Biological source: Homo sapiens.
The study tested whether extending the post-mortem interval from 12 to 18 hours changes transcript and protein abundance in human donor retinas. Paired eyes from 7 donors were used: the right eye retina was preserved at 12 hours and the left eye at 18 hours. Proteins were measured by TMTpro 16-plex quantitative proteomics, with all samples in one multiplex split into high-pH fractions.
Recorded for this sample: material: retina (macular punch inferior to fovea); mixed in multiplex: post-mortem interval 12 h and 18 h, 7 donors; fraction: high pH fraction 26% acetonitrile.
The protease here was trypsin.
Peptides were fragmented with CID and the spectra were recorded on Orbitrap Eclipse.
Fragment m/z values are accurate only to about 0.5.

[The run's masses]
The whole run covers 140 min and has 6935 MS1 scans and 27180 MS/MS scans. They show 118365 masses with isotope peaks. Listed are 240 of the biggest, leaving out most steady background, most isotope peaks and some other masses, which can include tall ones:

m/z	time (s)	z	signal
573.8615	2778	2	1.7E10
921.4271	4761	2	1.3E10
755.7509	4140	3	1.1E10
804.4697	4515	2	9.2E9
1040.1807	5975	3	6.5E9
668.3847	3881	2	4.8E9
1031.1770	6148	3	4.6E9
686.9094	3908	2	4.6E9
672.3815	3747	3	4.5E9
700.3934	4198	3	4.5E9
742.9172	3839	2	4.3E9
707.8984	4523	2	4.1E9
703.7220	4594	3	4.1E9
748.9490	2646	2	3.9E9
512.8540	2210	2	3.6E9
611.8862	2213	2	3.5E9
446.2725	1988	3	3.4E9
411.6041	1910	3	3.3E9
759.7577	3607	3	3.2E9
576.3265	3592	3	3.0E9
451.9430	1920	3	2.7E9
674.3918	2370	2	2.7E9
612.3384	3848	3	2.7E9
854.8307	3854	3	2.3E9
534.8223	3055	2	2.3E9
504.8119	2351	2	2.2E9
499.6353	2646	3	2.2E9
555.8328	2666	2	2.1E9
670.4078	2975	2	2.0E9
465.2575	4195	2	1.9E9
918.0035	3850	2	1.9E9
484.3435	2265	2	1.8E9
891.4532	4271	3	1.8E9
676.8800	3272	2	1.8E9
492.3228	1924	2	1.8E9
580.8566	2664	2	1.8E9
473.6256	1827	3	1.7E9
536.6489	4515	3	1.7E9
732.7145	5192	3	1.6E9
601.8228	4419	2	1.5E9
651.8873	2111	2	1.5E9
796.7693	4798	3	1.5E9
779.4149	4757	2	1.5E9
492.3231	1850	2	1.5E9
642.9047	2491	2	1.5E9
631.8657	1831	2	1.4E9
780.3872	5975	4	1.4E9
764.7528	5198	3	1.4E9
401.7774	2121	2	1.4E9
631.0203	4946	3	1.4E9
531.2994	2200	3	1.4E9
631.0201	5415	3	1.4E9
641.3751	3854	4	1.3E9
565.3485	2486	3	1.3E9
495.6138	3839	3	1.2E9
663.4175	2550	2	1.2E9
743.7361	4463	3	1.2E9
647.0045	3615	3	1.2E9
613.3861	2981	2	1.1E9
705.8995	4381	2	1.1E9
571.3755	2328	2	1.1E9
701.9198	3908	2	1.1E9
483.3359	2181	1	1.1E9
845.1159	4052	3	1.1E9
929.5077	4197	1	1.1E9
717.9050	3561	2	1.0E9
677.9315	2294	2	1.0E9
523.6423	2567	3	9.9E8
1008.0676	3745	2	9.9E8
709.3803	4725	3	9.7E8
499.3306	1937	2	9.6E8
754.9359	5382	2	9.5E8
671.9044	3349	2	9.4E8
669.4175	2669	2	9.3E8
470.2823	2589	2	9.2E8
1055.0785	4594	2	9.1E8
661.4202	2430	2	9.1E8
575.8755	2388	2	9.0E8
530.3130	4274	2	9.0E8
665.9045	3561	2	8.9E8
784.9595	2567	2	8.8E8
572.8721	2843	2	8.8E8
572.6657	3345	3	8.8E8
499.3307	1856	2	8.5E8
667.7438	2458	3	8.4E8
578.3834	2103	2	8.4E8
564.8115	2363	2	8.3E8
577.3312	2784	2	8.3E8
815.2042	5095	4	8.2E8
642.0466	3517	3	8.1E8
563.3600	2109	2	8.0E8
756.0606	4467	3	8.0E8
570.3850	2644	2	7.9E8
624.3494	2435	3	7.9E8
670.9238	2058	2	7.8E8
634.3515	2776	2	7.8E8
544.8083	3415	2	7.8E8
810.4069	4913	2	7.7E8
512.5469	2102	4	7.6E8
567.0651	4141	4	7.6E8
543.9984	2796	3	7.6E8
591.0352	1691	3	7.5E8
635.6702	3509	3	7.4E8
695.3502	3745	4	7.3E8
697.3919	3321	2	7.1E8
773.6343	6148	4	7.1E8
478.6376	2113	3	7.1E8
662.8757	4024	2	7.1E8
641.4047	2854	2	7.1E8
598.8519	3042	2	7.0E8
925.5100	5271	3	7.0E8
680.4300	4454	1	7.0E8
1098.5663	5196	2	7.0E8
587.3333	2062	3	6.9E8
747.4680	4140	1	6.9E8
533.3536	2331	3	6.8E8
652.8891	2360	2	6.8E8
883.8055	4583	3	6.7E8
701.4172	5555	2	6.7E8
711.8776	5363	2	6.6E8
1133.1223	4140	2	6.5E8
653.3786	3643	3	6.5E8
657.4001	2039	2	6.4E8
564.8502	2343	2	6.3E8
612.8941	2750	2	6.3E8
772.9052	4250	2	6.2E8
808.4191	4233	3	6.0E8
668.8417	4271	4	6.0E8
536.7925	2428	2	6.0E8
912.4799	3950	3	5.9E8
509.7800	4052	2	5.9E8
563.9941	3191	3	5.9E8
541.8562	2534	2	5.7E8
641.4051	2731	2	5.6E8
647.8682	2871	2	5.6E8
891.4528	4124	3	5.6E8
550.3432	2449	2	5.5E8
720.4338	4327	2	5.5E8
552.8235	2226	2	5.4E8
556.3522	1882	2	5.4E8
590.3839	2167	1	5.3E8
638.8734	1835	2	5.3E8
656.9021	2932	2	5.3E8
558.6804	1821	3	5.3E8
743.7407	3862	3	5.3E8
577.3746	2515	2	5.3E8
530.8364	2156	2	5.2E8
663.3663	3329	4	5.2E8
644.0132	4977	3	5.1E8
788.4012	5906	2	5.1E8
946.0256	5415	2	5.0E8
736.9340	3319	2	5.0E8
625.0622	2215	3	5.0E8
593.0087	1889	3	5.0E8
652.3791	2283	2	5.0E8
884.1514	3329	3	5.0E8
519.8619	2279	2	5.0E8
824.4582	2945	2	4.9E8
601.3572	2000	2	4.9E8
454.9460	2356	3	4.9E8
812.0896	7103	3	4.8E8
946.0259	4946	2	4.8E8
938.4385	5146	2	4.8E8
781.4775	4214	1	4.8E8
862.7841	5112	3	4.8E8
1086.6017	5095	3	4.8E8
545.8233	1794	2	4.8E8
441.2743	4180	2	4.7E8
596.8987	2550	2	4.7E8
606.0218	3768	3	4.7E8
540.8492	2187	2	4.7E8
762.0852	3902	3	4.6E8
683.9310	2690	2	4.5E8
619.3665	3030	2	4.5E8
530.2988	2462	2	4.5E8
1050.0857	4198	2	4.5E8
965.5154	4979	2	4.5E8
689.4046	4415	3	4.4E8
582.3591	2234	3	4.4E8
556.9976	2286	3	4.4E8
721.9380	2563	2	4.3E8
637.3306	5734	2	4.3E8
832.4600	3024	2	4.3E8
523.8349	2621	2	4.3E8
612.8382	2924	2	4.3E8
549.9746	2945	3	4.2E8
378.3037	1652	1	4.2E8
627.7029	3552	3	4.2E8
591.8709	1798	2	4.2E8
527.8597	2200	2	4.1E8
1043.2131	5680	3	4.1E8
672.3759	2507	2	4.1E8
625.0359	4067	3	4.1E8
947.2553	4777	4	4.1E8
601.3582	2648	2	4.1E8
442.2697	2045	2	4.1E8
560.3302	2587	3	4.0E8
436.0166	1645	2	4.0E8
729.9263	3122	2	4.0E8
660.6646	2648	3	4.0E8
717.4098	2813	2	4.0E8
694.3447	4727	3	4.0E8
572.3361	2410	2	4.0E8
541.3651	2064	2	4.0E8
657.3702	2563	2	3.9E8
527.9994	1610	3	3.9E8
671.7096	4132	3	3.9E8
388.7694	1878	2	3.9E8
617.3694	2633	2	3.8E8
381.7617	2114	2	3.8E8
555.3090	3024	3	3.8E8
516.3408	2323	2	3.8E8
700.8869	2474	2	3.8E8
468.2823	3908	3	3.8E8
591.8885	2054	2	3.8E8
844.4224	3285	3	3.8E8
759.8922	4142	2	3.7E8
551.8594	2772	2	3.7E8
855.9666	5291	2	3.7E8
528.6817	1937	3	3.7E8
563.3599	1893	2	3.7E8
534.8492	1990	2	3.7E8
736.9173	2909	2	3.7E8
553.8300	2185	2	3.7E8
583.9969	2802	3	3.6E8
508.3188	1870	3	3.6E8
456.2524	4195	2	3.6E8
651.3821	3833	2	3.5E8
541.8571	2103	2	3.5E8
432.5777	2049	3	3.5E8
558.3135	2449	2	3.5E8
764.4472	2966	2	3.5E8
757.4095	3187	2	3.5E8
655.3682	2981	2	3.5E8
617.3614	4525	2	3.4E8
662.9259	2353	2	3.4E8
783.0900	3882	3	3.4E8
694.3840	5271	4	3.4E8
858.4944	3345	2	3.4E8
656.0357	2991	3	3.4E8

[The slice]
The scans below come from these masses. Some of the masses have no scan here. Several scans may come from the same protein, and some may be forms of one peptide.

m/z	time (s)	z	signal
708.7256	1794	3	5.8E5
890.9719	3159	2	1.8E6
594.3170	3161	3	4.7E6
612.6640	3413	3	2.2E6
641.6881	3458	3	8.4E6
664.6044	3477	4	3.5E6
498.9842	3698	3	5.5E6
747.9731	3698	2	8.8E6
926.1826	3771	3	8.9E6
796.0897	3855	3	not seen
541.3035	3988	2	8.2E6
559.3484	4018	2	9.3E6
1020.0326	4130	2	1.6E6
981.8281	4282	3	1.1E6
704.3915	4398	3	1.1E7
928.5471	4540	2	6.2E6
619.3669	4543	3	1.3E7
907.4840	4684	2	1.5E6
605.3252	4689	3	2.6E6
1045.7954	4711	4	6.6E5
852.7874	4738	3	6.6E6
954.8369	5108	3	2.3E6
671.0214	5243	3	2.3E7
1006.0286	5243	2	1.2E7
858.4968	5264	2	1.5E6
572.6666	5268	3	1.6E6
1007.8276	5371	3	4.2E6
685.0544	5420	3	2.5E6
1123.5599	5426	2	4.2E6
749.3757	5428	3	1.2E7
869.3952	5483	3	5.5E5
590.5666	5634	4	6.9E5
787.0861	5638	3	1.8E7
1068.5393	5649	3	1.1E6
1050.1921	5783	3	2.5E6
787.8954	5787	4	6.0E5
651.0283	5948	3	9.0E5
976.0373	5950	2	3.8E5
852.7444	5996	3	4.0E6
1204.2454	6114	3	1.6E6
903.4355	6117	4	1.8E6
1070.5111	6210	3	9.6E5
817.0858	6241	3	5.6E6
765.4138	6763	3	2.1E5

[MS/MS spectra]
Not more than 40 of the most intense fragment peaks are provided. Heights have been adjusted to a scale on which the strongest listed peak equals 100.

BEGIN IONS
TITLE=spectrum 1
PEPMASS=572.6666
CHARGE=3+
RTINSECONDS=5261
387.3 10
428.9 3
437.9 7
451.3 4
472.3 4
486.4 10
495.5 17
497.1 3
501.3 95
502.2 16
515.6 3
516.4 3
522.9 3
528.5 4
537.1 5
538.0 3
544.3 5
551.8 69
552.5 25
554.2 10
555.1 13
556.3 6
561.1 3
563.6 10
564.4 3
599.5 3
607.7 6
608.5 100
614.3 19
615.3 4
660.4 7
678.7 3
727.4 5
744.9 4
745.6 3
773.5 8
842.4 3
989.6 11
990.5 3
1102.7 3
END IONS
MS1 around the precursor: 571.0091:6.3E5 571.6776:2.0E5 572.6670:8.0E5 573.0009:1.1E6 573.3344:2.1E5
Best match: [TMTpro]-ELLITDLLPDNR
P(correct): 99%
Protein: CCAAT/enhancer-binding protein zeta (CEBPZ, Q03701)
Peak annotations: 501.3 is y4; 614.3 is y5; 727.4 is y6; 842.4 is y7; 472.3 is y8(2+); 660.4 is b3; 773.5 is b4; 387.3 is b4(2+); 989.6 is b6; 495.5 is b6(2+); 1102.7 is b7; 551.8 is b7(2+); 608.5 is b8(2+); 486.4 is b6-H2O(2+); 599.5 is b8-H2O(2+); 502.2 is y4 M+1; 615.3 is y5 M+1; 990.5 is b6 M+1

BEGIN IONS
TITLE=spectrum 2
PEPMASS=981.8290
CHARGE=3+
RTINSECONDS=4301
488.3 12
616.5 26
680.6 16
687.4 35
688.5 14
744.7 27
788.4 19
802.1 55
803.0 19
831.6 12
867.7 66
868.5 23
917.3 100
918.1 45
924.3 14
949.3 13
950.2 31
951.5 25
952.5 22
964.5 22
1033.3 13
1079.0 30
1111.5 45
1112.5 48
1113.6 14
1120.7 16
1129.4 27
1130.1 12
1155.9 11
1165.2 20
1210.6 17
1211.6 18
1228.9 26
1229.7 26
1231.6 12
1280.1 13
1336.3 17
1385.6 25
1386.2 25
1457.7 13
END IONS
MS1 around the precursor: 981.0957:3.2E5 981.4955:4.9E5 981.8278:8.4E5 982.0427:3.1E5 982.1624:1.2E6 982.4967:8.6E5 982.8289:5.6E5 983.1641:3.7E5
Best match: [TMTpro]-VHTVM[Oxidation]TLEQQDMVC[Carbamidomethyl]YTAQTLVR
P(correct): 98%
Protein: Interleukin enhancer-binding factor 2 (ILF2, Q12905)
Peak annotations: 488.3 is y4; 687.4 is y6; 788.4 is y7; 951.5 is y8; 1111.5 is y9; 1210.6 is y10; 1231.6 is b8; 680.6 is b9(2+); 744.7 is b10(2+); 802.1 is b11(2+); 867.7 is b12(2+); 917.3 is b13(2+); 1129.4 is b16(2+); 1228.9 is b18(2+); 1385.6 is b21(2+); 616.5 is b8(2+) or y5; 688.5 is y6 M+1

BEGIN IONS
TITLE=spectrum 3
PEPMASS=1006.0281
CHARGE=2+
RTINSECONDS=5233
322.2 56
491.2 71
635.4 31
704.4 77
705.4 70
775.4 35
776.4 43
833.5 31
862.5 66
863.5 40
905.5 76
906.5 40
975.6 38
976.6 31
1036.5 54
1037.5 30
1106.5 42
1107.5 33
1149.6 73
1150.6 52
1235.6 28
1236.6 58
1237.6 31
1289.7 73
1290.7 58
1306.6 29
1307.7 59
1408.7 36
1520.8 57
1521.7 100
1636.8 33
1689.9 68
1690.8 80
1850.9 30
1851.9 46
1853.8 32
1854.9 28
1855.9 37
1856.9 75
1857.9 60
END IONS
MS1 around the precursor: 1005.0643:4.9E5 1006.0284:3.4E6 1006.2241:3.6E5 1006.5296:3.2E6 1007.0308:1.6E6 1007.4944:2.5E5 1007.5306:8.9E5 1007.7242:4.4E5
Best match: [TMTpro]-ADLTAEMISAPLGDFR
P(correct): 99%
Protein: Cdc42 effector protein 4 (CDC42EP4, Q9H3Q1)
Peak annotations: 322.2 is y2; 704.4 is y6; 775.4 is y7; 862.5 is y8; 975.6 is y9; 1106.5 is y10; 1235.6 is y11; 1306.6 is y12; 1520.8 is y14; 491.2 is b2; 776.4 is b5; 905.5 is b6; 1036.5 is b7; 1149.6 is b8; 1236.6 is b9; 1307.7 is b10; 1689.9 is b14; 1289.7 is b10-H2O or y12-NH3; 863.5 is y8 M+1; 906.5 is b6 M+1; 1037.5 is b7 M+1; 1107.5 is y10 M+1; 1150.6 is b8 M+1; 1237.6 is b9 M+1; 1690.8 is b14 M+1

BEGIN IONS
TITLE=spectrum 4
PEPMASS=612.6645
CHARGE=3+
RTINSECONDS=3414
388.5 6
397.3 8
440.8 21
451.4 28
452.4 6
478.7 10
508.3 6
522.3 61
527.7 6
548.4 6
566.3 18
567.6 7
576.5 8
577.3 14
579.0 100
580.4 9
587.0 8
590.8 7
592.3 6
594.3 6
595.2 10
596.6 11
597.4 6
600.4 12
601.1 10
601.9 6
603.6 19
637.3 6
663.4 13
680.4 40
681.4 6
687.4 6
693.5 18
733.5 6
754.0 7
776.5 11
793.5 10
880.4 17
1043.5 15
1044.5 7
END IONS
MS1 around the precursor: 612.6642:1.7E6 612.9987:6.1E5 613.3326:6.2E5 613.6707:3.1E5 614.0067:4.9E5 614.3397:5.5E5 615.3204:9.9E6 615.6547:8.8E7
Best match: [TMTpro]-N[Deamidated]AAGNFYINDK[TMTpro]
P(correct): 50%
Alternatives: [TMTpro]-NAAGN[Deamidated]FYINDK[TMTpro], 45%
Positional isomers that this scan does not fully resolve.
Protein: Delta-1-pyrroline-5-carboxylate dehydrogenase, mitochondrial (ALDH4A1, P30038)
Peak annotations for the first candidate: 451.4 is y1; 566.3 is y2; 680.4 is y3; 793.5 is y4; 397.3 is y4(2+); 478.7 is y5(2+); 733.5 is b5; 880.4 is b6; 440.8 is b6(2+); 1043.5 is b7; 522.3 is b7(2+); 579.0 is b8(2+); 693.5 is b10(2+); 663.4 is y3-NH3; 776.5 is y4-NH3; 600.4 is y7-H2O(2+); 452.4 is y1 M+1; 681.4 is y3 M+1; 1044.5 is b7 M+1

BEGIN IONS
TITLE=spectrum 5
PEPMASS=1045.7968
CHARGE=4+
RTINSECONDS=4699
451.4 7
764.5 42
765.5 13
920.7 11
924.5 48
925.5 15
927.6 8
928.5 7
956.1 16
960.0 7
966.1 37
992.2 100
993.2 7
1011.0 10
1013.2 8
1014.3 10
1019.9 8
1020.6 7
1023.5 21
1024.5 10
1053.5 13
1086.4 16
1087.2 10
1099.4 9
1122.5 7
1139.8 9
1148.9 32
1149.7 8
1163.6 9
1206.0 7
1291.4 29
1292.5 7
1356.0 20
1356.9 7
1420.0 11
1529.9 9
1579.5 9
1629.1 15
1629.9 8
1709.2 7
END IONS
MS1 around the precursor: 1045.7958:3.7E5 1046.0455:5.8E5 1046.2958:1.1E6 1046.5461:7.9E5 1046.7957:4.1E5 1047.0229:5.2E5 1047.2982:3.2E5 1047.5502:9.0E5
Best match: [TMTpro]-EPLYVGVDDDK[TMTpro]ANATVDGLEQGYVVC[Carbamidomethyl]PSEK[TMTpro]
P(correct): 99%
Protein: ATP-dependent RNA helicase DDX18 (DDX18, Q9NVP1)
Peak annotations: 451.4 is y1; 764.5 is y4; 924.5 is y5; 1023.5 is y6; 1122.5 is y7; 992.2 is y15(2+); 920.7 is b11(2+); 956.1 is b12(2+); 1013.2 is b13(2+); 1099.4 is b15(2+); 1148.9 is b16(2+); 1206.0 is b17(2+); 1291.4 is b19(2+); 1356.0 is b20(2+); 1420.0 is b21(2+); 1529.9 is b23(2+); 1579.5 is b24(2+); 1709.2 is b26(2+); 1139.8 is b16-H2O(2+); 1629.1 is b25(2+) or y25-H2O(2+); 765.5 is y4 M+1; 925.5 is y5 M+1; 1024.5 is y6 M+1

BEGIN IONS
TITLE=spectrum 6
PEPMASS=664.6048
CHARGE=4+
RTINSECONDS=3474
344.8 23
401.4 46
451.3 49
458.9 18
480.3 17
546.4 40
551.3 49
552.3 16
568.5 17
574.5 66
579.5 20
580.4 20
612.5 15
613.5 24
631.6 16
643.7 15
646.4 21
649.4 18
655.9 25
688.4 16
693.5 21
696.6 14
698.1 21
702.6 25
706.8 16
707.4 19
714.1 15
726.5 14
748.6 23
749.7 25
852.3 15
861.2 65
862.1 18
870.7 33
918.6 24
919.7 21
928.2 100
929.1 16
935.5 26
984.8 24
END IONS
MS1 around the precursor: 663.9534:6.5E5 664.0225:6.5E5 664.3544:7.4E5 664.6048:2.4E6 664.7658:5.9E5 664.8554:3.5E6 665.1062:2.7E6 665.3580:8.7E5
Best match: [TMTpro]-AVAFQNPQTHVIEN[Deamidated]LHAAAYR
P(correct): 95%
Protein: Cytochrome b-c1 complex subunit 2, mitochondrial (UQCRC2, P22695)
Peak annotations: 480.3 is y4; 551.3 is y5; 688.4 is y6; 344.8 is y6(2+); 401.4 is y7(2+); 458.9 is y8(2+); 698.1 is y12(2+); 748.6 is y13(2+); 861.2 is y15(2+); 574.5 is y15(3+); 612.5 is y16(3+); 546.4 is b3; 693.5 is b4; 935.5 is b6; 749.7 is b11(2+); 870.7 is b13(2+); 928.2 is b14(2+); 984.8 is b15(2+); 702.6 is b16(3+); 552.3 is y5 M+1

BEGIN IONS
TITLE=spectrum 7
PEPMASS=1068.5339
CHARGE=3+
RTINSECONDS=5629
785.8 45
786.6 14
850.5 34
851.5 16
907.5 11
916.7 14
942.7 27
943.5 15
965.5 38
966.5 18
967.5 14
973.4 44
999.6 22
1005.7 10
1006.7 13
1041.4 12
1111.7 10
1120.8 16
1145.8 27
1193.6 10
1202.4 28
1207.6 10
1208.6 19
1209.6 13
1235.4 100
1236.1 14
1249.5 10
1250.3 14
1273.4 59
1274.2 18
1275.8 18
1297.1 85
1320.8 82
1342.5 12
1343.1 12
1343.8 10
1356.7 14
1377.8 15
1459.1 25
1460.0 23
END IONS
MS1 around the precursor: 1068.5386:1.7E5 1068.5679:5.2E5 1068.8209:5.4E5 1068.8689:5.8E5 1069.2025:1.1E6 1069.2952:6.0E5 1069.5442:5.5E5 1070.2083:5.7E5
Best match: [TMTpro]-M[Oxidation]SNWQGAIDSC[Carbamidomethyl]LEALELDPSNTK[TMTpro]
P(correct): 90%
Protein: Peptidyl-prolyl cis-trans isomerase D (PPID, Q08752)
Peak annotations: 850.5 is y5; 965.5 is y6; 1207.6 is y8; 1320.8 is y9; 1208.6 is b8; 785.8 is b11(2+); 942.7 is b14(2+); 851.5 is y5 M+1; 966.5 is y6 M+1; 1209.6 is b8 M+1

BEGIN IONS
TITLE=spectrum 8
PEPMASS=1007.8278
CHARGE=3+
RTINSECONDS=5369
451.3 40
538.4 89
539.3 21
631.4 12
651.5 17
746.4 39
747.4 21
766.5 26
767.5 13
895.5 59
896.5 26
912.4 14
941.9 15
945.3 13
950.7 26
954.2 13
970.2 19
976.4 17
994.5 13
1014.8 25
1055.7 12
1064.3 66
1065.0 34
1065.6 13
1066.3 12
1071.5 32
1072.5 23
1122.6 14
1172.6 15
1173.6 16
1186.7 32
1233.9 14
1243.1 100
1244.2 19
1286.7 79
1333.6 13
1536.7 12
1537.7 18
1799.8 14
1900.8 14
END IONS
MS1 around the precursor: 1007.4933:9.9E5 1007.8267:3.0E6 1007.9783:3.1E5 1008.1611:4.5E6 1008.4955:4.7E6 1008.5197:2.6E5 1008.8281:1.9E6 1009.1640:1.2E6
Best match: [TMTpro]-YYDPK[Succinyl]TC[Carbamidomethyl]GFDFTGAVEDISK[TMTpro]
P(correct): 90%
Protein: Aspartate aminotransferase, mitochondrial (GOT2, P00505)
Peak annotations: 451.3 is y1; 538.4 is y2; 651.5 is y3; 766.5 is y4; 895.5 is y5; 994.5 is y6; 1065.6 is y7; 1122.6 is y8; 976.4 is y15(2+); 631.4 is b2; 746.4 is b3; 1071.5 is b5; 1172.6 is b6; 1536.7 is b9; 950.7 is b12(2+); 1014.8 is b14(2+); 1064.3 is b15(2+); 941.9 is b12-NH3(2+) or b12-H2O(2+); 970.2 is b13-H2O(2+) or b13-NH3(2+); 539.3 is y2 M+1; 747.4 is b3 M+1; 767.5 is y4 M+1; 896.5 is y5 M+1; 1072.5 is b5 M+1

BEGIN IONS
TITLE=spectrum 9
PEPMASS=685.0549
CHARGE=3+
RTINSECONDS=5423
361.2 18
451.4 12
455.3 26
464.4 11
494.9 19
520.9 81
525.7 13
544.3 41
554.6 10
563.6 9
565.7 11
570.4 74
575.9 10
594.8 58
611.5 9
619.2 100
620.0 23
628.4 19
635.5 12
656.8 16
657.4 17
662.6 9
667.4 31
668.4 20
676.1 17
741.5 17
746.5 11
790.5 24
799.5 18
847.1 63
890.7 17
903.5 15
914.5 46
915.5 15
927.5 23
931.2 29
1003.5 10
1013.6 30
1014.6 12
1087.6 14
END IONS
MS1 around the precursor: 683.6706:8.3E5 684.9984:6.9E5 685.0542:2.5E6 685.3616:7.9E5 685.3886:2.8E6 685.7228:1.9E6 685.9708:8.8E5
Best match: [TMTpro]-TTGLSYLVDDPLLSVR
P(correct): 90%
Protein: A-type voltage-gated potassium channel KCND3 (KCND3, Q9UK17)
Peak annotations: 361.2 is y3; 799.5 is y7; 914.5 is y8; 1013.6 is y9; 927.5 is b6; 520.9 is b7(2+); 570.4 is b8(2+); 790.5 is b12(2+); 847.1 is b13(2+); 890.7 is b14(2+); 746.5 is b5-H2O; 931.2 is b15-H2O(2+); 915.5 is y8 M+1; 1014.6 is y9 M+1

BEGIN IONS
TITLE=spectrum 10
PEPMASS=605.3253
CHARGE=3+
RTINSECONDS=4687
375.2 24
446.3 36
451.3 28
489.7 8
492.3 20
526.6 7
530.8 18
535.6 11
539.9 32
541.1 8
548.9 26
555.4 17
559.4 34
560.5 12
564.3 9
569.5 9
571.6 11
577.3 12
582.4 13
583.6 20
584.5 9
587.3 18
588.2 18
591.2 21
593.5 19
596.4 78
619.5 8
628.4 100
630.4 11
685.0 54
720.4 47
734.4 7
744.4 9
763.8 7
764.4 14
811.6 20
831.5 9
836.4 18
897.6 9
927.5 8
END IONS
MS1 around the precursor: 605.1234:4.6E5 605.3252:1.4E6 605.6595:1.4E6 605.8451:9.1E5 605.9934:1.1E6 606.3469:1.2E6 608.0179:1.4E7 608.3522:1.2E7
Best match: [TMTpro]-SIDSEFSNAIASIR
P(correct): 90%
Protein: Delta and Notch-like epidermal growth factor-related receptor (DNER, Q8NFT8)
Peak annotations: 375.2 is y3; 446.3 is y4; 559.4 is y5; 630.4 is y6; 744.4 is y7; 831.5 is y8; 489.7 is y9(2+); 836.4 is b5; 628.4 is b9(2+); 685.0 is b10(2+); 720.4 is b11(2+); 763.8 is b12(2+); 619.5 is b9-H2O(2+); 811.6 is b13-H2O(2+); 560.5 is y5 M+1

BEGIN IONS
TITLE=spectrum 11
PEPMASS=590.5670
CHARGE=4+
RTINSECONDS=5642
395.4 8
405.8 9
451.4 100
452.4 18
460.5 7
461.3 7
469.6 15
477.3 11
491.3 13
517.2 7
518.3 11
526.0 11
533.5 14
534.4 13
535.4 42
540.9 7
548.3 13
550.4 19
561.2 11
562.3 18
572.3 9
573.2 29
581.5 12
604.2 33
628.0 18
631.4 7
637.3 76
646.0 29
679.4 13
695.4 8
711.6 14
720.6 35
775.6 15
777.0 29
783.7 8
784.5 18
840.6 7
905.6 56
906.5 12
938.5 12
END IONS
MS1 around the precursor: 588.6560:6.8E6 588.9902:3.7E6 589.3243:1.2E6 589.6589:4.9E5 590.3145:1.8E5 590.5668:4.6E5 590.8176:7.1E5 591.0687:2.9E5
Best match: [TMTpro]-QDFDQMLQEIQEVK[TMTpro]
P(correct): 99%
Protein: Proton-coupled zinc antiporter SLC30A9, mitochondrial (SLC30A9, Q6PML9)
Peak annotations: 451.4 is y1; 550.4 is y2; 679.4 is y3; 646.0 is y8(2+); 775.6 is y10(2+); 548.3 is b2; 695.4 is b3; 938.5 is b5; 535.4 is b6(2+); 720.6 is b9(2+); 777.0 is b10(2+); 905.6 is b12(2+); 711.6 is y9(2+) or b9-H2O(2+); 452.4 is y1 M+1

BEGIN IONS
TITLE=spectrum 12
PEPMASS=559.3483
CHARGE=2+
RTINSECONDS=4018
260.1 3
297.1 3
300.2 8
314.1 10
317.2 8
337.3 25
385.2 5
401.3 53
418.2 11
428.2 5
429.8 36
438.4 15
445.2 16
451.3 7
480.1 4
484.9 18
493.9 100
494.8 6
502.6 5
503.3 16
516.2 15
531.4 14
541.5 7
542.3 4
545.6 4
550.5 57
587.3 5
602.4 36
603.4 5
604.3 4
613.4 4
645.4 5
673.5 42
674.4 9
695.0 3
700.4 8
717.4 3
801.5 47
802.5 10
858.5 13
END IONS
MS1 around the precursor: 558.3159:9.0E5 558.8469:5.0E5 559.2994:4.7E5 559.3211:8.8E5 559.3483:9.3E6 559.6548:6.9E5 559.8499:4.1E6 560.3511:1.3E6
Best match: [TMTpro]-ILAAQGQL
P(correct): 99%
Protein: Mitochondrial glutamate carrier 1 (SLC25A22, Q9H936)
Peak annotations: 260.1 is y2; 317.2 is y3; 445.2 is y4; 516.2 is y5; 587.3 is y6; 700.4 is y7; 418.2 is b1; 531.4 is b2; 602.4 is b3; 673.5 is b4; 801.5 is b5; 858.5 is b6; 300.2 is y3-NH3; 428.2 is y4-NH3; 503.3 is a2; 645.4 is a4; 550.5 is parent-H2O(2+); 603.4 is b3 M+1; 674.4 is b4 M+1; 802.5 is b5 M+1

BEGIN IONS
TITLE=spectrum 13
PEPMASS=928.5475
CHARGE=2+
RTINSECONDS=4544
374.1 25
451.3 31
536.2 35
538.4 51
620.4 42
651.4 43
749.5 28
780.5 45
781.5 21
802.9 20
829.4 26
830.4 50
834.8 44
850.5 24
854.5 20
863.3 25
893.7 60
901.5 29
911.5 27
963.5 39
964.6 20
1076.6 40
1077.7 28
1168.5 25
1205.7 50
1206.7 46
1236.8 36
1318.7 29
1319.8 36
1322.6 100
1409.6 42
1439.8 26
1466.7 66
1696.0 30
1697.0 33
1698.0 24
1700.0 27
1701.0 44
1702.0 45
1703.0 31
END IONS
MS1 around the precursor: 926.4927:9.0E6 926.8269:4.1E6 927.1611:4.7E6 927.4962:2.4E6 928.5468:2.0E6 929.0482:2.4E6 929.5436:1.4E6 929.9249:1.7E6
Best match: [TMTpro]-LSDETLLEISK[TMTpro]
P(correct): 99%
Protein: Hexokinase-2 (HK2, P52789)
Peak annotations: 451.3 is y1; 538.4 is y2; 651.4 is y3; 780.5 is y4; 893.7 is y5; 1236.8 is y8; 620.4 is b3; 749.5 is b4; 850.5 is b5; 963.5 is b6; 1076.6 is b7; 1205.7 is b8; 1318.7 is b9; 781.5 is y4 M+1; 964.6 is b6 M+1; 1077.7 is b7 M+1; 1206.7 is b8 M+1

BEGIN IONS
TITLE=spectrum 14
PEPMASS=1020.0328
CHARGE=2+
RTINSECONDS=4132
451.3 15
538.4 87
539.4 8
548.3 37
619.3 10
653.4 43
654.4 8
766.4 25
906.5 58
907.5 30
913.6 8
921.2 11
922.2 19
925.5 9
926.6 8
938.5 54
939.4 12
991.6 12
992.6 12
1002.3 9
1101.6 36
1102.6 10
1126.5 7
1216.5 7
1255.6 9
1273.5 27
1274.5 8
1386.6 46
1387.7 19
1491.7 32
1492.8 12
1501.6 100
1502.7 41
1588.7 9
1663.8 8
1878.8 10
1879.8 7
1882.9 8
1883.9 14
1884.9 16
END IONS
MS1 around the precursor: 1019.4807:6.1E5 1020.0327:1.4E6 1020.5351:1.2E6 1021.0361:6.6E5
Best match: [TMTpro]-AGDAFGDTSFLN[Deamidated]SK[TMTpro]
P(correct): 99%
Protein: Cdc42 effector protein 4 (CDC42EP4, Q9H3Q1)
Peak annotations: 451.3 is y1; 538.4 is y2; 653.4 is y3; 913.6 is y5; 1101.6 is y7; 1216.5 is y8; 1491.7 is y11; 1663.8 is y13; 548.3 is b3; 619.3 is b4; 938.5 is b7; 1126.5 is b9; 1386.6 is b11; 1501.6 is b12; 1588.7 is b13; 766.4 is y4 or b5; 1255.6 is b10-H2O or y9-H2O; 1273.5 is b10 or y9; 539.4 is y2 M+1; 654.4 is y3 M+1; 939.4 is b7 M+1; 1102.6 is y7 M+1; 1387.7 is b11 M+1; 1492.8 is y11 M+1; 1502.7 is b12 M+1

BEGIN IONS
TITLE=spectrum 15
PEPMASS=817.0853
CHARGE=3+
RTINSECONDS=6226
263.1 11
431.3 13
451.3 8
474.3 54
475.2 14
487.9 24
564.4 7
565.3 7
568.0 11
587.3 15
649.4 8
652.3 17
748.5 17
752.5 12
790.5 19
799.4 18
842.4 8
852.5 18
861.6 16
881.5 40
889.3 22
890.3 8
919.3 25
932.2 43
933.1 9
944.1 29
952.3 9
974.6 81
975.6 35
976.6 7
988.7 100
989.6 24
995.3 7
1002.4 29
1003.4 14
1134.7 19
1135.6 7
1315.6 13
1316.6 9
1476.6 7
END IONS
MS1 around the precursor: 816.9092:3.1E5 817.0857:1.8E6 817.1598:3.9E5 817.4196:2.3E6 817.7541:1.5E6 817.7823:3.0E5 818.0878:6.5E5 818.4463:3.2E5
Best match: [TMTpro]-GTSVVLIC[Carbamidomethyl]PQDGMEAIPNPF
P(correct): 90%
Protein: U6 snRNA-associated Sm-like protein LSm7 (LSM7, Q9UK45)
Peak annotations: 263.1 is y2; 474.3 is y4; 587.3 is y5; 1315.6 is y12; 649.4 is b4; 748.5 is b5; 861.6 is b6; 431.3 is b6(2+); 974.6 is b7; 487.9 is b7(2+); 1134.7 is b8; 568.0 is b8(2+); 932.2 is b15(2+); 988.7 is b16(2+); 842.4 is y15-H2O(2+); 475.2 is y4 M+1; 975.6 is b7 M+1; 1135.6 is b8 M+1; 1316.6 is y12 M+1

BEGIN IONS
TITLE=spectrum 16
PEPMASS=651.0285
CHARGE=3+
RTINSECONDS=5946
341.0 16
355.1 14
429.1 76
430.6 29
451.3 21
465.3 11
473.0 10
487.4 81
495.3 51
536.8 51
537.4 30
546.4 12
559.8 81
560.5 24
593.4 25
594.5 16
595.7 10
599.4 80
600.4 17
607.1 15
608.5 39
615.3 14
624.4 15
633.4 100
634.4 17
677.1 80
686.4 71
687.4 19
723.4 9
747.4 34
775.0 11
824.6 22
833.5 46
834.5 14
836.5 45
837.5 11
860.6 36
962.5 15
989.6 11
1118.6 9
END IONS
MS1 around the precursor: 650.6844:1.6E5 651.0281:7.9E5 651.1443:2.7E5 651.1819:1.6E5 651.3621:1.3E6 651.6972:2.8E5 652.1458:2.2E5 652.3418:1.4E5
Best match: [TMTpro]-VTELLEEFSPVVER
P(correct): 99%
Protein: DNA polymerase iota (POLI, Q9UNA4)
Peak annotations: 599.4 is y5; 686.4 is y6; 833.5 is y7; 962.5 is y8; 546.4 is y9(2+); 747.4 is b4; 860.6 is b5; 989.6 is b6; 1118.6 is b7; 559.8 is b7(2+); 633.4 is b8(2+); 677.1 is b9(2+); 824.6 is b12(2+); 624.4 is b8-H2O(2+); 600.4 is y5 M+1; 687.4 is y6 M+1; 834.5 is y7 M+1

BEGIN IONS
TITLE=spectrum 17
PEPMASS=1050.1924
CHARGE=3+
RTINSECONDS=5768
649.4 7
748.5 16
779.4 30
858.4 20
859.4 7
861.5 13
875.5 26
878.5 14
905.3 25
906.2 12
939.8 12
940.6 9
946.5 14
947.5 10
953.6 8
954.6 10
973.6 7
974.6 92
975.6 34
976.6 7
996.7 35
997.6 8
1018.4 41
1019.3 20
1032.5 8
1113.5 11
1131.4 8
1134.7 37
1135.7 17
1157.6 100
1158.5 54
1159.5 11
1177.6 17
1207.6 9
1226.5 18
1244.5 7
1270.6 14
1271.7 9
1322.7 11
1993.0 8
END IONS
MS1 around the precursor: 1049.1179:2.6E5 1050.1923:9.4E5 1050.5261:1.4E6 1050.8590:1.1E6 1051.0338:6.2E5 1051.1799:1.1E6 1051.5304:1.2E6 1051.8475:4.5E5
Compared with scan 15, this peptide measures about 699.32 Da heavier. Recurring here: scan 15's b4, b5, b6, b7 and b8.
Best match: [TMTpro]-GTSVVLIC[Carbamidomethyl]PQDGM[Oxidation]EAIPNPFIQQQDA
P(correct): 90%
Protein: U6 snRNA-associated Sm-like protein LSm7 (LSM7, Q9UK45)
Peak annotations: 946.5 is y8; 1157.6 is y10; 1270.6 is y11; 649.4 is b4; 748.5 is b5; 861.5 is b6; 974.6 is b7; 1134.7 is b8; 939.8 is b15(2+); 996.7 is b16(2+); 947.5 is y8 M+1; 975.6 is b7 M+1; 1135.7 is b8 M+1; 1158.5 is y10 M+1; 1271.7 is y11 M+1

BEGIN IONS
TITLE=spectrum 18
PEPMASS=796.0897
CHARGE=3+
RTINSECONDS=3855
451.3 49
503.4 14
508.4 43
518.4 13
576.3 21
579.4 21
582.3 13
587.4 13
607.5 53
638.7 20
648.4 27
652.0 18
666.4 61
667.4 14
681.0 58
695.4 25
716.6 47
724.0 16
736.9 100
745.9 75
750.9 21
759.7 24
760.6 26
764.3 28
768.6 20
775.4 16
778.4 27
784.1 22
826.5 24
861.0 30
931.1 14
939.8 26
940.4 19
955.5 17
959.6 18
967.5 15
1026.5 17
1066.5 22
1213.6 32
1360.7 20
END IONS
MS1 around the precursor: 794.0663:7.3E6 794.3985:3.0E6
Best match: [TMTpro]-AVTPSPEQVFAEC[Carbamidomethyl]SQK[TMTpro]
P(correct): 99%
Protein: Zinc finger ZZ-type and EF-hand domain-containing protein 1 (ZZEF1, O43149)
Peak annotations: 451.3 is y1; 579.4 is y2; 666.4 is y3; 826.5 is y4; 955.5 is y5; 1026.5 is y6; 587.4 is y7(2+); 576.3 is b3; 1213.6 is b9; 607.5 is b9(2+); 1360.7 is b10; 681.0 is b10(2+); 716.6 is b11(2+); 861.0 is b13(2+); 648.4 is y3-H2O; 959.6 is b15-H2O(2+); 667.4 is y3 M+1

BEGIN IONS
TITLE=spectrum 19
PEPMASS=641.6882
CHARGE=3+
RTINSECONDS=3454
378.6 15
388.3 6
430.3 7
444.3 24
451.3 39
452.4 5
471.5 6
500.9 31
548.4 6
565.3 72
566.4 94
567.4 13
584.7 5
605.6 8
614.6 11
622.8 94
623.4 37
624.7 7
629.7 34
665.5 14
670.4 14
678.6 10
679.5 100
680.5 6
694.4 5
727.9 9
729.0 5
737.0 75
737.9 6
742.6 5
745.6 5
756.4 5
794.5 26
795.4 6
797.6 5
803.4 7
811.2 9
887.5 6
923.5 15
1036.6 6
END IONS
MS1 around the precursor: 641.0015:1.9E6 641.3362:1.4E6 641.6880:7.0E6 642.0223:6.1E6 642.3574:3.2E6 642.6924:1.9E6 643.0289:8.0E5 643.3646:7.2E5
Best match: [TMTpro]-HSNLMLEDLDK[TMTpro]
P(correct): 99%
Protein: Protein 4.1 (EPB41, P11171)
Peak annotations: 451.3 is y1; 566.4 is y2; 679.5 is y3; 794.5 is y4; 923.5 is y5; 1036.6 is y6; 756.4 is b4; 378.6 is b4(2+); 887.5 is b5; 444.3 is b5(2+); 500.9 is b6(2+); 565.3 is b7(2+); 622.8 is b8(2+); 737.0 is b10(2+); 548.4 is y2-H2O; 670.4 is b9-H2O(2+); 727.9 is b10-H2O(2+); 452.4 is y1 M+1; 567.4 is y2 M+1; 680.5 is y3 M+1; 795.4 is y4 M+1

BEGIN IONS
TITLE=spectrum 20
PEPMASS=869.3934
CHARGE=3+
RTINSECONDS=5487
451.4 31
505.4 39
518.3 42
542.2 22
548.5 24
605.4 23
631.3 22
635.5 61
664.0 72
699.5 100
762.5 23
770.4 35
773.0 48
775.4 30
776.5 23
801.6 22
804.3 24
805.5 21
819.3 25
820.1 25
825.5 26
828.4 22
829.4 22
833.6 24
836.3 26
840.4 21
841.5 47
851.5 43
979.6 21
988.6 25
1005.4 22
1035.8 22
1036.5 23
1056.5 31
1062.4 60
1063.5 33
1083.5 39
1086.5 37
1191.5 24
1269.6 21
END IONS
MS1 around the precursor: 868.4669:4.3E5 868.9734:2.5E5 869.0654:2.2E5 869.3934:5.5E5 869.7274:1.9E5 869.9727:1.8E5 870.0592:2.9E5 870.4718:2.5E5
Best match: [TMTpro]-MC[Carbamidomethyl]INMEWGAFGDDGSLN[Deamidated]DIR
P(correct): 80%
Protein: Hexokinase-2 (HK2, P52789), if the peptide is right
Peak annotations: 518.3 is y4; 631.3 is y5; 775.4 is y7; 1005.4 is y9; 1062.4 is y10; 605.4 is y11(2+); 762.5 is y14(2+); 1083.5 is b6; 1269.6 is b7; 773.0 is b10(2+); 801.6 is b11(2+); 988.6 is b15(2+); 1191.5 is y11-H2O; 979.6 is b15-H2O(2+); 1063.5 is y10 M+1

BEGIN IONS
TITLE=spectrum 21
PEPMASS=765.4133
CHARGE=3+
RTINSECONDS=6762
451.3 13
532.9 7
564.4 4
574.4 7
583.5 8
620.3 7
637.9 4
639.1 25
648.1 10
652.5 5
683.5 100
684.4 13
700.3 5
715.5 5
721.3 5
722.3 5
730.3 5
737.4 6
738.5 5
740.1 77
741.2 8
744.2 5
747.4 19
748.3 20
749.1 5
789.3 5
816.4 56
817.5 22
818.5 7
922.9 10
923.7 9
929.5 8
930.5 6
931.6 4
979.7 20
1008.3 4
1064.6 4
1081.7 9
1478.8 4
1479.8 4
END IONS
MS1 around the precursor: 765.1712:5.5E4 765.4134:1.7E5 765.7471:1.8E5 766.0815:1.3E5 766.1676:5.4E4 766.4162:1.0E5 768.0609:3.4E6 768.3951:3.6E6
Best match: [TMTpro]-IEQEFLTEALPVGLIGM[Oxidation]N
P(correct): 60%
Protein: Ribonucleoside-diphosphate reductase subunit M2 B (RRM2B, Q7LG56), if the peptide is right
Peak annotations: 620.3 is y6; 816.4 is y8; 929.5 is y9; 1064.6 is b6; 583.5 is b7(2+); 648.1 is b8(2+); 683.5 is b9(2+); 1478.8 is b10; 740.1 is b10(2+); 922.9 is b14(2+); 979.7 is b15(2+); 1008.3 is b16(2+); 1081.7 is b17(2+); 817.5 is y8 M+1; 930.5 is y9 M+1; 1479.8 is b10 M+1

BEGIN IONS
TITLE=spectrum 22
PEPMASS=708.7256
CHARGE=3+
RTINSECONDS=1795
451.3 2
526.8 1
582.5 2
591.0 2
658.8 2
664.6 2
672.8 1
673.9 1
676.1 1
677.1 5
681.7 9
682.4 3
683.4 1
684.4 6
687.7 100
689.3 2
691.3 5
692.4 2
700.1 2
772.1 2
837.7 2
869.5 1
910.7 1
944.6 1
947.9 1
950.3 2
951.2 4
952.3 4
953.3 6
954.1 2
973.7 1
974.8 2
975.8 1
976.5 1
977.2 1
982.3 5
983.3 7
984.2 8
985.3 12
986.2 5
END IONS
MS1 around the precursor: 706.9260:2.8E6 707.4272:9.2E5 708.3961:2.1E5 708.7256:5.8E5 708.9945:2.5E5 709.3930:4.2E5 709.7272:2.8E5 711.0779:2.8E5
Best match: [TMTpro]-GK[TMTpro]EEQM[Oxidation]NTMK[TMTpro]
P(correct): 90%
Protein: Kinectin (KTN1, Q86UP2)
Peak annotations: 451.3 is y1; 772.1 is b8(2+)

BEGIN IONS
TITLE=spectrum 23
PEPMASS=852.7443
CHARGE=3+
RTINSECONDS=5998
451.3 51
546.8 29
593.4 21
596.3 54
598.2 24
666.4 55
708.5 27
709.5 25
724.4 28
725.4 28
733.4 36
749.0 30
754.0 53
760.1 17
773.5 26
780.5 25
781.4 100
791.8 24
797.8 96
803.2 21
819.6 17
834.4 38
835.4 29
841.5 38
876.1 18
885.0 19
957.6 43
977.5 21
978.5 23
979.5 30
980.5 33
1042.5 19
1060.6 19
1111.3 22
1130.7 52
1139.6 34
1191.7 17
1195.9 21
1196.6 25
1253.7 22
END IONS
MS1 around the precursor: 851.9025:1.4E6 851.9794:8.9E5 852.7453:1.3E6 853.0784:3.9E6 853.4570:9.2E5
Best match: [TMTpro]-ATQQPFDVSAFNASYSDSGLF
P(correct): 60%
Protein: Cytochrome b-c1 complex subunit 2, mitochondrial (UQCRC2, P22695), if the peptide is right
Peak annotations: 1060.6 is y10; 733.4 is b4; 977.5 is b6; 546.8 is b7(2+); 1191.7 is b8; 749.0 is b11(2+); 841.5 is b13(2+); 885.0 is b14(2+); 1111.3 is b18(2+); 1139.6 is b19(2+); 1196.6 is b20(2+); 1042.5 is y10-H2O; 666.4 is b10-H2O(2+); 876.1 is b14-H2O(2+); 957.6 is b15-H2O(2+); 1130.7 is b19-H2O(2+)

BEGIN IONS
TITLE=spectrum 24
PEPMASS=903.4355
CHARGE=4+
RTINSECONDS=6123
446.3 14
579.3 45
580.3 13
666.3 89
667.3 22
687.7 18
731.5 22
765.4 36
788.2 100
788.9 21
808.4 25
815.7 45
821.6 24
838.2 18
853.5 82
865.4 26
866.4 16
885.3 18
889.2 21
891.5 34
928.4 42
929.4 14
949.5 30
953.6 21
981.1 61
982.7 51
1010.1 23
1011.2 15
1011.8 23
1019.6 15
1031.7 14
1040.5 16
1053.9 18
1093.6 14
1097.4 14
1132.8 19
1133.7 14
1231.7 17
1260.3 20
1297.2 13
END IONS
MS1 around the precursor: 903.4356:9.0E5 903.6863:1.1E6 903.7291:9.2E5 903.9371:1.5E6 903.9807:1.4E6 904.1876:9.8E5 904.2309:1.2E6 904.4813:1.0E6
Best match: [TMTpro]-AMTPEQEETASLLSSVTQGMESAYVSPSGYR
P(correct): 90%
Protein: Rab GTPase-binding effector protein 1 (RABEP1, Q15276)
Peak annotations: 579.3 is y5; 666.3 is y6; 765.4 is y7; 928.4 is y8; 953.6 is y18(2+); 1010.1 is y19(2+); 853.5 is b13(2+); 1040.5 is b17(2+); 981.1 is b16-H2O(2+); 1031.7 is b17-H2O(2+); 667.3 is y6 M+1; 929.4 is y8 M+1

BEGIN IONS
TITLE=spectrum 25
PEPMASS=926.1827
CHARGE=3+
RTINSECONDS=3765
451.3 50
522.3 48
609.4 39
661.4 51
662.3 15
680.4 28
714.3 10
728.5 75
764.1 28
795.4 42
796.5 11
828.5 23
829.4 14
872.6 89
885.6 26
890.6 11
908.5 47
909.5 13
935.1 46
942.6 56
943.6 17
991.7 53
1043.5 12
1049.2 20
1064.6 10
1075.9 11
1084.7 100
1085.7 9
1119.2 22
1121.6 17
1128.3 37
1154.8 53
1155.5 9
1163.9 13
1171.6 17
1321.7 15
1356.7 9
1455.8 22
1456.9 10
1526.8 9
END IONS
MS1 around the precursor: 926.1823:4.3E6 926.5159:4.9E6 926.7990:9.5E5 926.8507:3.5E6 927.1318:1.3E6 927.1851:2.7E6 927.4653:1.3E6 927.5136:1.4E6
Best match: [TMTpro]-PTSAPAITQGQVAEGGVLDASAK[TMTpro]
P(correct): 98%
Protein: Protein 4.1 (EPB41, P11171)
Peak annotations: 451.3 is y1; 522.3 is y2; 609.4 is y3; 680.4 is y4; 795.4 is y5; 908.5 is y6; 1064.6 is y8; 1121.6 is y9; 1321.7 is y11; 942.6 is b7; 1043.5 is b8; 1171.6 is b9; 1356.7 is b11; 1455.8 is b12; 728.5 is b12(2+); 1526.8 is b13; 764.1 is b13(2+); 828.5 is b14(2+); 885.6 is b16(2+); 935.1 is b17(2+); 991.7 is b18(2+); 1049.2 is b19(2+); 1084.7 is b20(2+); 1128.3 is b21(2+); 1163.9 is b22(2+); 890.6 is y6-H2O; 1075.9 is b20-H2O(2+); 1119.2 is b21-H2O(2+); 1154.8 is b22-H2O(2+); 661.4 is b4 or y11(2+); 796.5 is y5 M+1; 909.5 is y6 M+1; 943.6 is b7 M+1; 1456.9 is b12 M+1

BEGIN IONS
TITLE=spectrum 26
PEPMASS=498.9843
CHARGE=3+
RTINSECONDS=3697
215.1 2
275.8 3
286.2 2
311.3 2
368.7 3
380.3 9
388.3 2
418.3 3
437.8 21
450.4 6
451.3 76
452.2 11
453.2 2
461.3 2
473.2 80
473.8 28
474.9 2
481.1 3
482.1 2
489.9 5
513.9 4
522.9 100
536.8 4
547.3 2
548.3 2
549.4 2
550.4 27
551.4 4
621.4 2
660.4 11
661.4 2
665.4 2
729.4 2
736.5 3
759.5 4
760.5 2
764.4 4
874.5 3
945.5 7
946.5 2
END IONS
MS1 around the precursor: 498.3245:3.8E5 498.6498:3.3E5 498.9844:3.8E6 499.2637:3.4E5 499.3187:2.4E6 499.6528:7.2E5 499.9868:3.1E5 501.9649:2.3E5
Best match: [TMTpro]-EIIVDAVK[TMTpro]
P(correct): 99%
Protein: Ribonucleoside-diphosphate reductase subunit M2 B (RRM2B, Q7LG56)
Peak annotations: 451.3 is y1; 550.4 is y2; 275.8 is y2(2+); 621.4 is y3; 736.5 is y4; 368.7 is y4(2+); 418.3 is y5(2+); 660.4 is b3; 759.5 is b4; 380.3 is b4(2+); 874.5 is b5; 437.8 is b5(2+); 945.5 is b6; 473.2 is b6(2+); 522.9 is b7(2+); 513.9 is b7-H2O(2+); 452.2 is y1 M+1; 551.4 is y2 M+1; 661.4 is b3 M+1; 760.5 is b4 M+1; 946.5 is b6 M+1

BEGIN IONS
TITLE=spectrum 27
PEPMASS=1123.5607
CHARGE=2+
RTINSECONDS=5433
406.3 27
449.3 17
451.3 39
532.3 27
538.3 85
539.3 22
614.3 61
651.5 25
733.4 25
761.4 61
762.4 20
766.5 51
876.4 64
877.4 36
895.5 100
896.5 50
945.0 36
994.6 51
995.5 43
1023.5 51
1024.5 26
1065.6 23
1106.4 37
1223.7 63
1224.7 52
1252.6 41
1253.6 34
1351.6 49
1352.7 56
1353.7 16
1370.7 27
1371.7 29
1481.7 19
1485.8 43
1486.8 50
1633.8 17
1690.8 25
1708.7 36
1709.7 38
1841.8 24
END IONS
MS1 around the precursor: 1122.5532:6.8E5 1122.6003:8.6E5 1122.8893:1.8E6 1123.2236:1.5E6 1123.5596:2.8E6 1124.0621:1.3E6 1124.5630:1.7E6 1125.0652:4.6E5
Compared with scan 8, the neutral mass is about 775.35 Da lighter. Shared peaks include scan 8's y1, y2, y3, y4, y5, y6 and y7. Shifted by that mass: that scan's b9 to 761.4 (b4 here).
Best match: [TMTpro]-TC[Trioxidation]GFDFTGAVEDISK[TMTpro]
P(correct): 90%
Protein: Aspartate aminotransferase, mitochondrial (GOT2, P00505)
Peak annotations: 451.3 is y1; 538.3 is y2; 651.5 is y3; 766.5 is y4; 895.5 is y5; 994.6 is y6; 1065.6 is y7; 1223.7 is y9; 1370.7 is y10; 1485.8 is y11; 406.3 is b1; 614.3 is b3; 761.4 is b4; 876.4 is b5; 1023.5 is b6; 1252.6 is b9; 1351.6 is b10; 1708.7 is b13; 1690.8 is b13-H2O; 733.4 is a4; 762.4 is b4 M+1; 877.4 is b5 M+1; 896.5 is y5 M+1; 1024.5 is b6 M+1; 1224.7 is y9 M+1; 1253.6 is b9 M+1; 1371.7 is y10 M+1; 1486.8 is y11 M+1; 1709.7 is b13 M+1

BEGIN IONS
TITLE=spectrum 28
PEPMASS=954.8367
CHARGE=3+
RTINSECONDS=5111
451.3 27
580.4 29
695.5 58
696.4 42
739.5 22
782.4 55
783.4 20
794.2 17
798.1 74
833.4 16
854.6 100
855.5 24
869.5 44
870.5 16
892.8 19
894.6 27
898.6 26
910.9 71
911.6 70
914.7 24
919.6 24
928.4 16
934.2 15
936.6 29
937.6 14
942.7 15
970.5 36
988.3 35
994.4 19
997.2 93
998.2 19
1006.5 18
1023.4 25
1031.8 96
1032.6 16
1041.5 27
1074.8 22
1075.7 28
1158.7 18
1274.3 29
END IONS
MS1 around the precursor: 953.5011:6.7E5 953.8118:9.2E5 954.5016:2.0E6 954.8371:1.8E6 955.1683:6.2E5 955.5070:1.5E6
Best match: [TMTpro]-IDLC[Carbamidomethyl]LSSEGSEVILATSSDEK[TMTpro] as its M+1 isotope
P(correct): 90%
Protein: Intraflagellar transport protein 25 homolog (IFT25, Q9Y547)
Peak annotations: 451.3 is y1; 580.4 is y2; 695.5 is y3; 782.4 is y4; 869.5 is y5; 970.5 is y6; 1041.5 is y7; 928.4 is y15(2+); 1006.5 is b6; 798.1 is b12(2+); 854.6 is b13(2+); 910.9 is b14(2+); 997.2 is b16(2+); 1023.4 is y7-H2O; 988.3 is b16-H2O(2+); 1031.8 is b17-H2O(2+); 739.5 is b11-H2O(2+) or y11-H2O(2+); 919.6 is b5 or y15-H2O(2+); 783.4 is y4 M+1; 870.5 is y5 M+1

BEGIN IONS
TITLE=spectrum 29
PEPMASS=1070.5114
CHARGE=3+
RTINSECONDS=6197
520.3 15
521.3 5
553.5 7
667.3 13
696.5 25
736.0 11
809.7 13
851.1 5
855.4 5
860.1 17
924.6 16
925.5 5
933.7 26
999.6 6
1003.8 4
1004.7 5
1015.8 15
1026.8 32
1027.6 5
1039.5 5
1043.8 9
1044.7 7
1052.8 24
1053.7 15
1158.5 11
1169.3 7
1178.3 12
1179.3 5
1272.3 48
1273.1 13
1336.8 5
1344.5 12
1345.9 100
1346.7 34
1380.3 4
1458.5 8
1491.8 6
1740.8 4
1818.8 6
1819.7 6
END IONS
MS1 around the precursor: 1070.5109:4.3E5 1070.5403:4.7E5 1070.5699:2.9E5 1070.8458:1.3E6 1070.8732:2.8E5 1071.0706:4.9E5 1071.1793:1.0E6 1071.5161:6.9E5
Best match: [TMTpro]-HPPENIIDGNPETFWTTTGMFPQEF
P(correct): 90%
Protein: Intraflagellar transport protein 25 homolog (IFT25, Q9Y547)
Peak annotations: 520.3 is y4; 667.3 is y5; 855.4 is y7; 1158.5 is y10; 1344.5 is y11; 1491.8 is y12; 1818.8 is y15; 553.5 is b7(2+); 696.5 is b10(2+); 809.7 is b12(2+); 860.1 is b13(2+); 933.7 is b14(2+); 1026.8 is b15(2+); 1178.3 is b18(2+); 1272.3 is b20(2+); 1345.9 is b21(2+); 1458.5 is b23(2+); 1039.5 is y9-H2O; 736.0 is b11-H2O(2+); 851.1 is b13-H2O(2+); 924.6 is b14-H2O(2+); 1169.3 is b18-H2O(2+); 1336.8 is b21-H2O(2+); 1819.7 is y15 M+1

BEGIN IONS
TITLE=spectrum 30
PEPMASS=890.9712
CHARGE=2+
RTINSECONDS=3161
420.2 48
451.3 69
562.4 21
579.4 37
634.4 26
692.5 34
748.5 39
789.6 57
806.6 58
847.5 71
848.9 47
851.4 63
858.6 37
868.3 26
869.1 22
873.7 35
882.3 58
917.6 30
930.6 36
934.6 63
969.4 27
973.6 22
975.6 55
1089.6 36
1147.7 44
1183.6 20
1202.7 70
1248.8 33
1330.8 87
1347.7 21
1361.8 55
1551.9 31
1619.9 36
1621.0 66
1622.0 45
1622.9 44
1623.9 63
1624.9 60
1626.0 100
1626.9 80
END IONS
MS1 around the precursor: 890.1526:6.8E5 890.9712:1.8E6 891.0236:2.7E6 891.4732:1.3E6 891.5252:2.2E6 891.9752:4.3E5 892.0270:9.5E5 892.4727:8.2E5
Best match: [TMTpro]-ESNTDQGFFK[TMTpro]
P(correct): 90%
Protein: Chromobox protein homolog 8 (CBX8, Q9HC52)
Peak annotations: 451.3 is y1; 930.6 is y5; 1347.7 is y9; 851.4 is b5; 1183.6 is b8; 1330.8 is b9; 882.3 is parent-H2O(2+)

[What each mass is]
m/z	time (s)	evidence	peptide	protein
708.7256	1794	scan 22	[TMTpro]-GK[TMTpro]EEQM[Oxidation]NTMK[TMTpro]	KTN1
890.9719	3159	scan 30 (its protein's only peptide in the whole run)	[TMTpro]-ESNTDQGFFK[TMTpro]	CBX8 (rests on one peptide)
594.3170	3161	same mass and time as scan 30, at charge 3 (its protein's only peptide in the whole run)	[TMTpro]-ESNTDQGFFK[TMTpro]	CBX8 (rests on one peptide)
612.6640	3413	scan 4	[TMTpro]-N[Deamidated]AAGNFYINDK[TMTpro] (site uncertain)	ALDH4A1
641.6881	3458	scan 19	[TMTpro]-HSNLMLEDLDK[TMTpro]	EPB41
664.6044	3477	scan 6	[TMTpro]-AVAFQNPQTHVIEN[Deamidated]LHAAAYR	UQCRC2
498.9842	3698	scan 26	[TMTpro]-EIIVDAVK[TMTpro]	RRM2B
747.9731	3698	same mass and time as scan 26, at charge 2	[TMTpro]-EIIVDAVK[TMTpro]	RRM2B
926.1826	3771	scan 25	[TMTpro]-PTSAPAITQGQVAEGGVLDASAK[TMTpro]	EPB41
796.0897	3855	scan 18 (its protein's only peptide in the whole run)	[TMTpro]-AVTPSPEQVFAEC[Carbamidomethyl]SQK[TMTpro]	ZZEF1 (rests on one peptide)
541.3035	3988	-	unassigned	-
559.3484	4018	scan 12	[TMTpro]-ILAAQGQL	SLC25A22
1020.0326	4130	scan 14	[TMTpro]-AGDAFGDTSFLN[Deamidated]SK[TMTpro]	CDC42EP4
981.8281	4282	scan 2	[TMTpro]-VHTVM[Oxidation]TLEQQDMVC[Carbamidomethyl]YTAQTLVR	ILF2
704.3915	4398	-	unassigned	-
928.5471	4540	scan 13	[TMTpro]-LSDETLLEISK[TMTpro]	HK2
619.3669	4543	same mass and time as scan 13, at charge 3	[TMTpro]-LSDETLLEISK[TMTpro]	HK2
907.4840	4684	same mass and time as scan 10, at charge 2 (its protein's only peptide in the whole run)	[TMTpro]-SIDSEFSNAIASIR	DNER (rests on one peptide)
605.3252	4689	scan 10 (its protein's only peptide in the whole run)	[TMTpro]-SIDSEFSNAIASIR	DNER (rests on one peptide)
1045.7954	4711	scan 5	[TMTpro]-EPLYVGVDDDK[TMTpro]ANATVDGLEQGYVVC[Carbamidomethyl]PSEK[TMTpro]	DDX18
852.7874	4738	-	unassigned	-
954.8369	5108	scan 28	[TMTpro]-IDLC[Carbamidomethyl]LSSEGSEVILATSSDEK[TMTpro] as its M+1 isotope	IFT25
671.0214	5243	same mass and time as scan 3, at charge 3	[TMTpro]-ADLTAEMISAPLGDFR	CDC42EP4
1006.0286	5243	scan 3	[TMTpro]-ADLTAEMISAPLGDFR	CDC42EP4
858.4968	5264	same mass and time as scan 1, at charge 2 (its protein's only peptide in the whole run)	[TMTpro]-ELLITDLLPDNR	CEBPZ (rests on one peptide)
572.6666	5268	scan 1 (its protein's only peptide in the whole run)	[TMTpro]-ELLITDLLPDNR	CEBPZ (rests on one peptide)
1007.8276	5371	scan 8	[TMTpro]-YYDPK[Succinyl]TC[Carbamidomethyl]GFDFTGAVEDISK[TMTpro]	GOT2
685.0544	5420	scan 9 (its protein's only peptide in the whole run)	[TMTpro]-TTGLSYLVDDPLLSVR	KCND3 (rests on one peptide)
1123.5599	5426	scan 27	[TMTpro]-TC[Trioxidation]GFDFTGAVEDISK[TMTpro]	GOT2
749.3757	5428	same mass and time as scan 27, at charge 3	[TMTpro]-TC[Trioxidation]GFDFTGAVEDISK[TMTpro]	GOT2
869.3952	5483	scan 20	[TMTpro]-MC[Carbamidomethyl]INMEWGAFGDDGSLN[Deamidated]DIR (uncertain)	HK2, if the peptide is right
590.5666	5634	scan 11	[TMTpro]-QDFDQMLQEIQEVK[TMTpro]	SLC30A9
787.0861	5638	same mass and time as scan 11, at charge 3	[TMTpro]-QDFDQMLQEIQEVK[TMTpro]	SLC30A9
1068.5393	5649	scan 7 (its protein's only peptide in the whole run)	[TMTpro]-M[Oxidation]SNWQGAIDSC[Carbamidomethyl]LEALELDPSNTK[TMTpro]	PPID (rests on one peptide)
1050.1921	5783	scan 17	[TMTpro]-GTSVVLIC[Carbamidomethyl]PQDGM[Oxidation]EAIPNPFIQQQDA	LSM7
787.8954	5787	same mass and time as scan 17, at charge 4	[TMTpro]-GTSVVLIC[Carbamidomethyl]PQDGM[Oxidation]EAIPNPFIQQQDA	LSM7
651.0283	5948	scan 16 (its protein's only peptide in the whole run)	[TMTpro]-VTELLEEFSPVVER	POLI (rests on one peptide)
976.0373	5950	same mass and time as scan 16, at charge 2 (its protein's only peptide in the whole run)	[TMTpro]-VTELLEEFSPVVER	POLI (rests on one peptide)
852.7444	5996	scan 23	[TMTpro]-ATQQPFDVSAFNASYSDSGLF (uncertain)	UQCRC2, if the peptide is right
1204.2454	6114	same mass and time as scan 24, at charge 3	[TMTpro]-AMTPEQEETASLLSSVTQGMESAYVSPSGYR	RABEP1
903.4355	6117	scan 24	[TMTpro]-AMTPEQEETASLLSSVTQGMESAYVSPSGYR	RABEP1
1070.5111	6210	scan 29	[TMTpro]-HPPENIIDGNPETFWTTTGMFPQEF	IFT25
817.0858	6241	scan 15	[TMTpro]-GTSVVLIC[Carbamidomethyl]PQDGMEAIPNPF	LSM7
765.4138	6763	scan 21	[TMTpro]-IEQEFLTEALPVGLIGM[Oxidation]N (uncertain)	RRM2B, if the peptide is right

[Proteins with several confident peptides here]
- Scans 3 and 14: 2 peptides of Cdc42 effector protein 4 (CDC42EP4, Q9H3Q1). These scans cover residues 20-35 and 43-56 of its 356 residues.
- Scans 8 and 27: 2 peptides of Aspartate aminotransferase, mitochondrial (GOT2, P00505). These scans cover residues 181-200 of its 430 residues.
- Scans 15 and 17: 2 peptides of U6 snRNA-associated Sm-like protein LSm7 (LSM7, Q9UK45). These scans cover residues 78-103 of its 103 residues.
- Scans 19 and 25: 2 peptides of Protein 4.1 (EPB41, P11171). These scans cover residues 558-580 and 663-673 of its 864 residues.
- Scans 28 and 29: 2 peptides of Intraflagellar transport protein 25 homolog (IFT25, Q9Y547). These scans cover residues 4-49 of its 144 residues.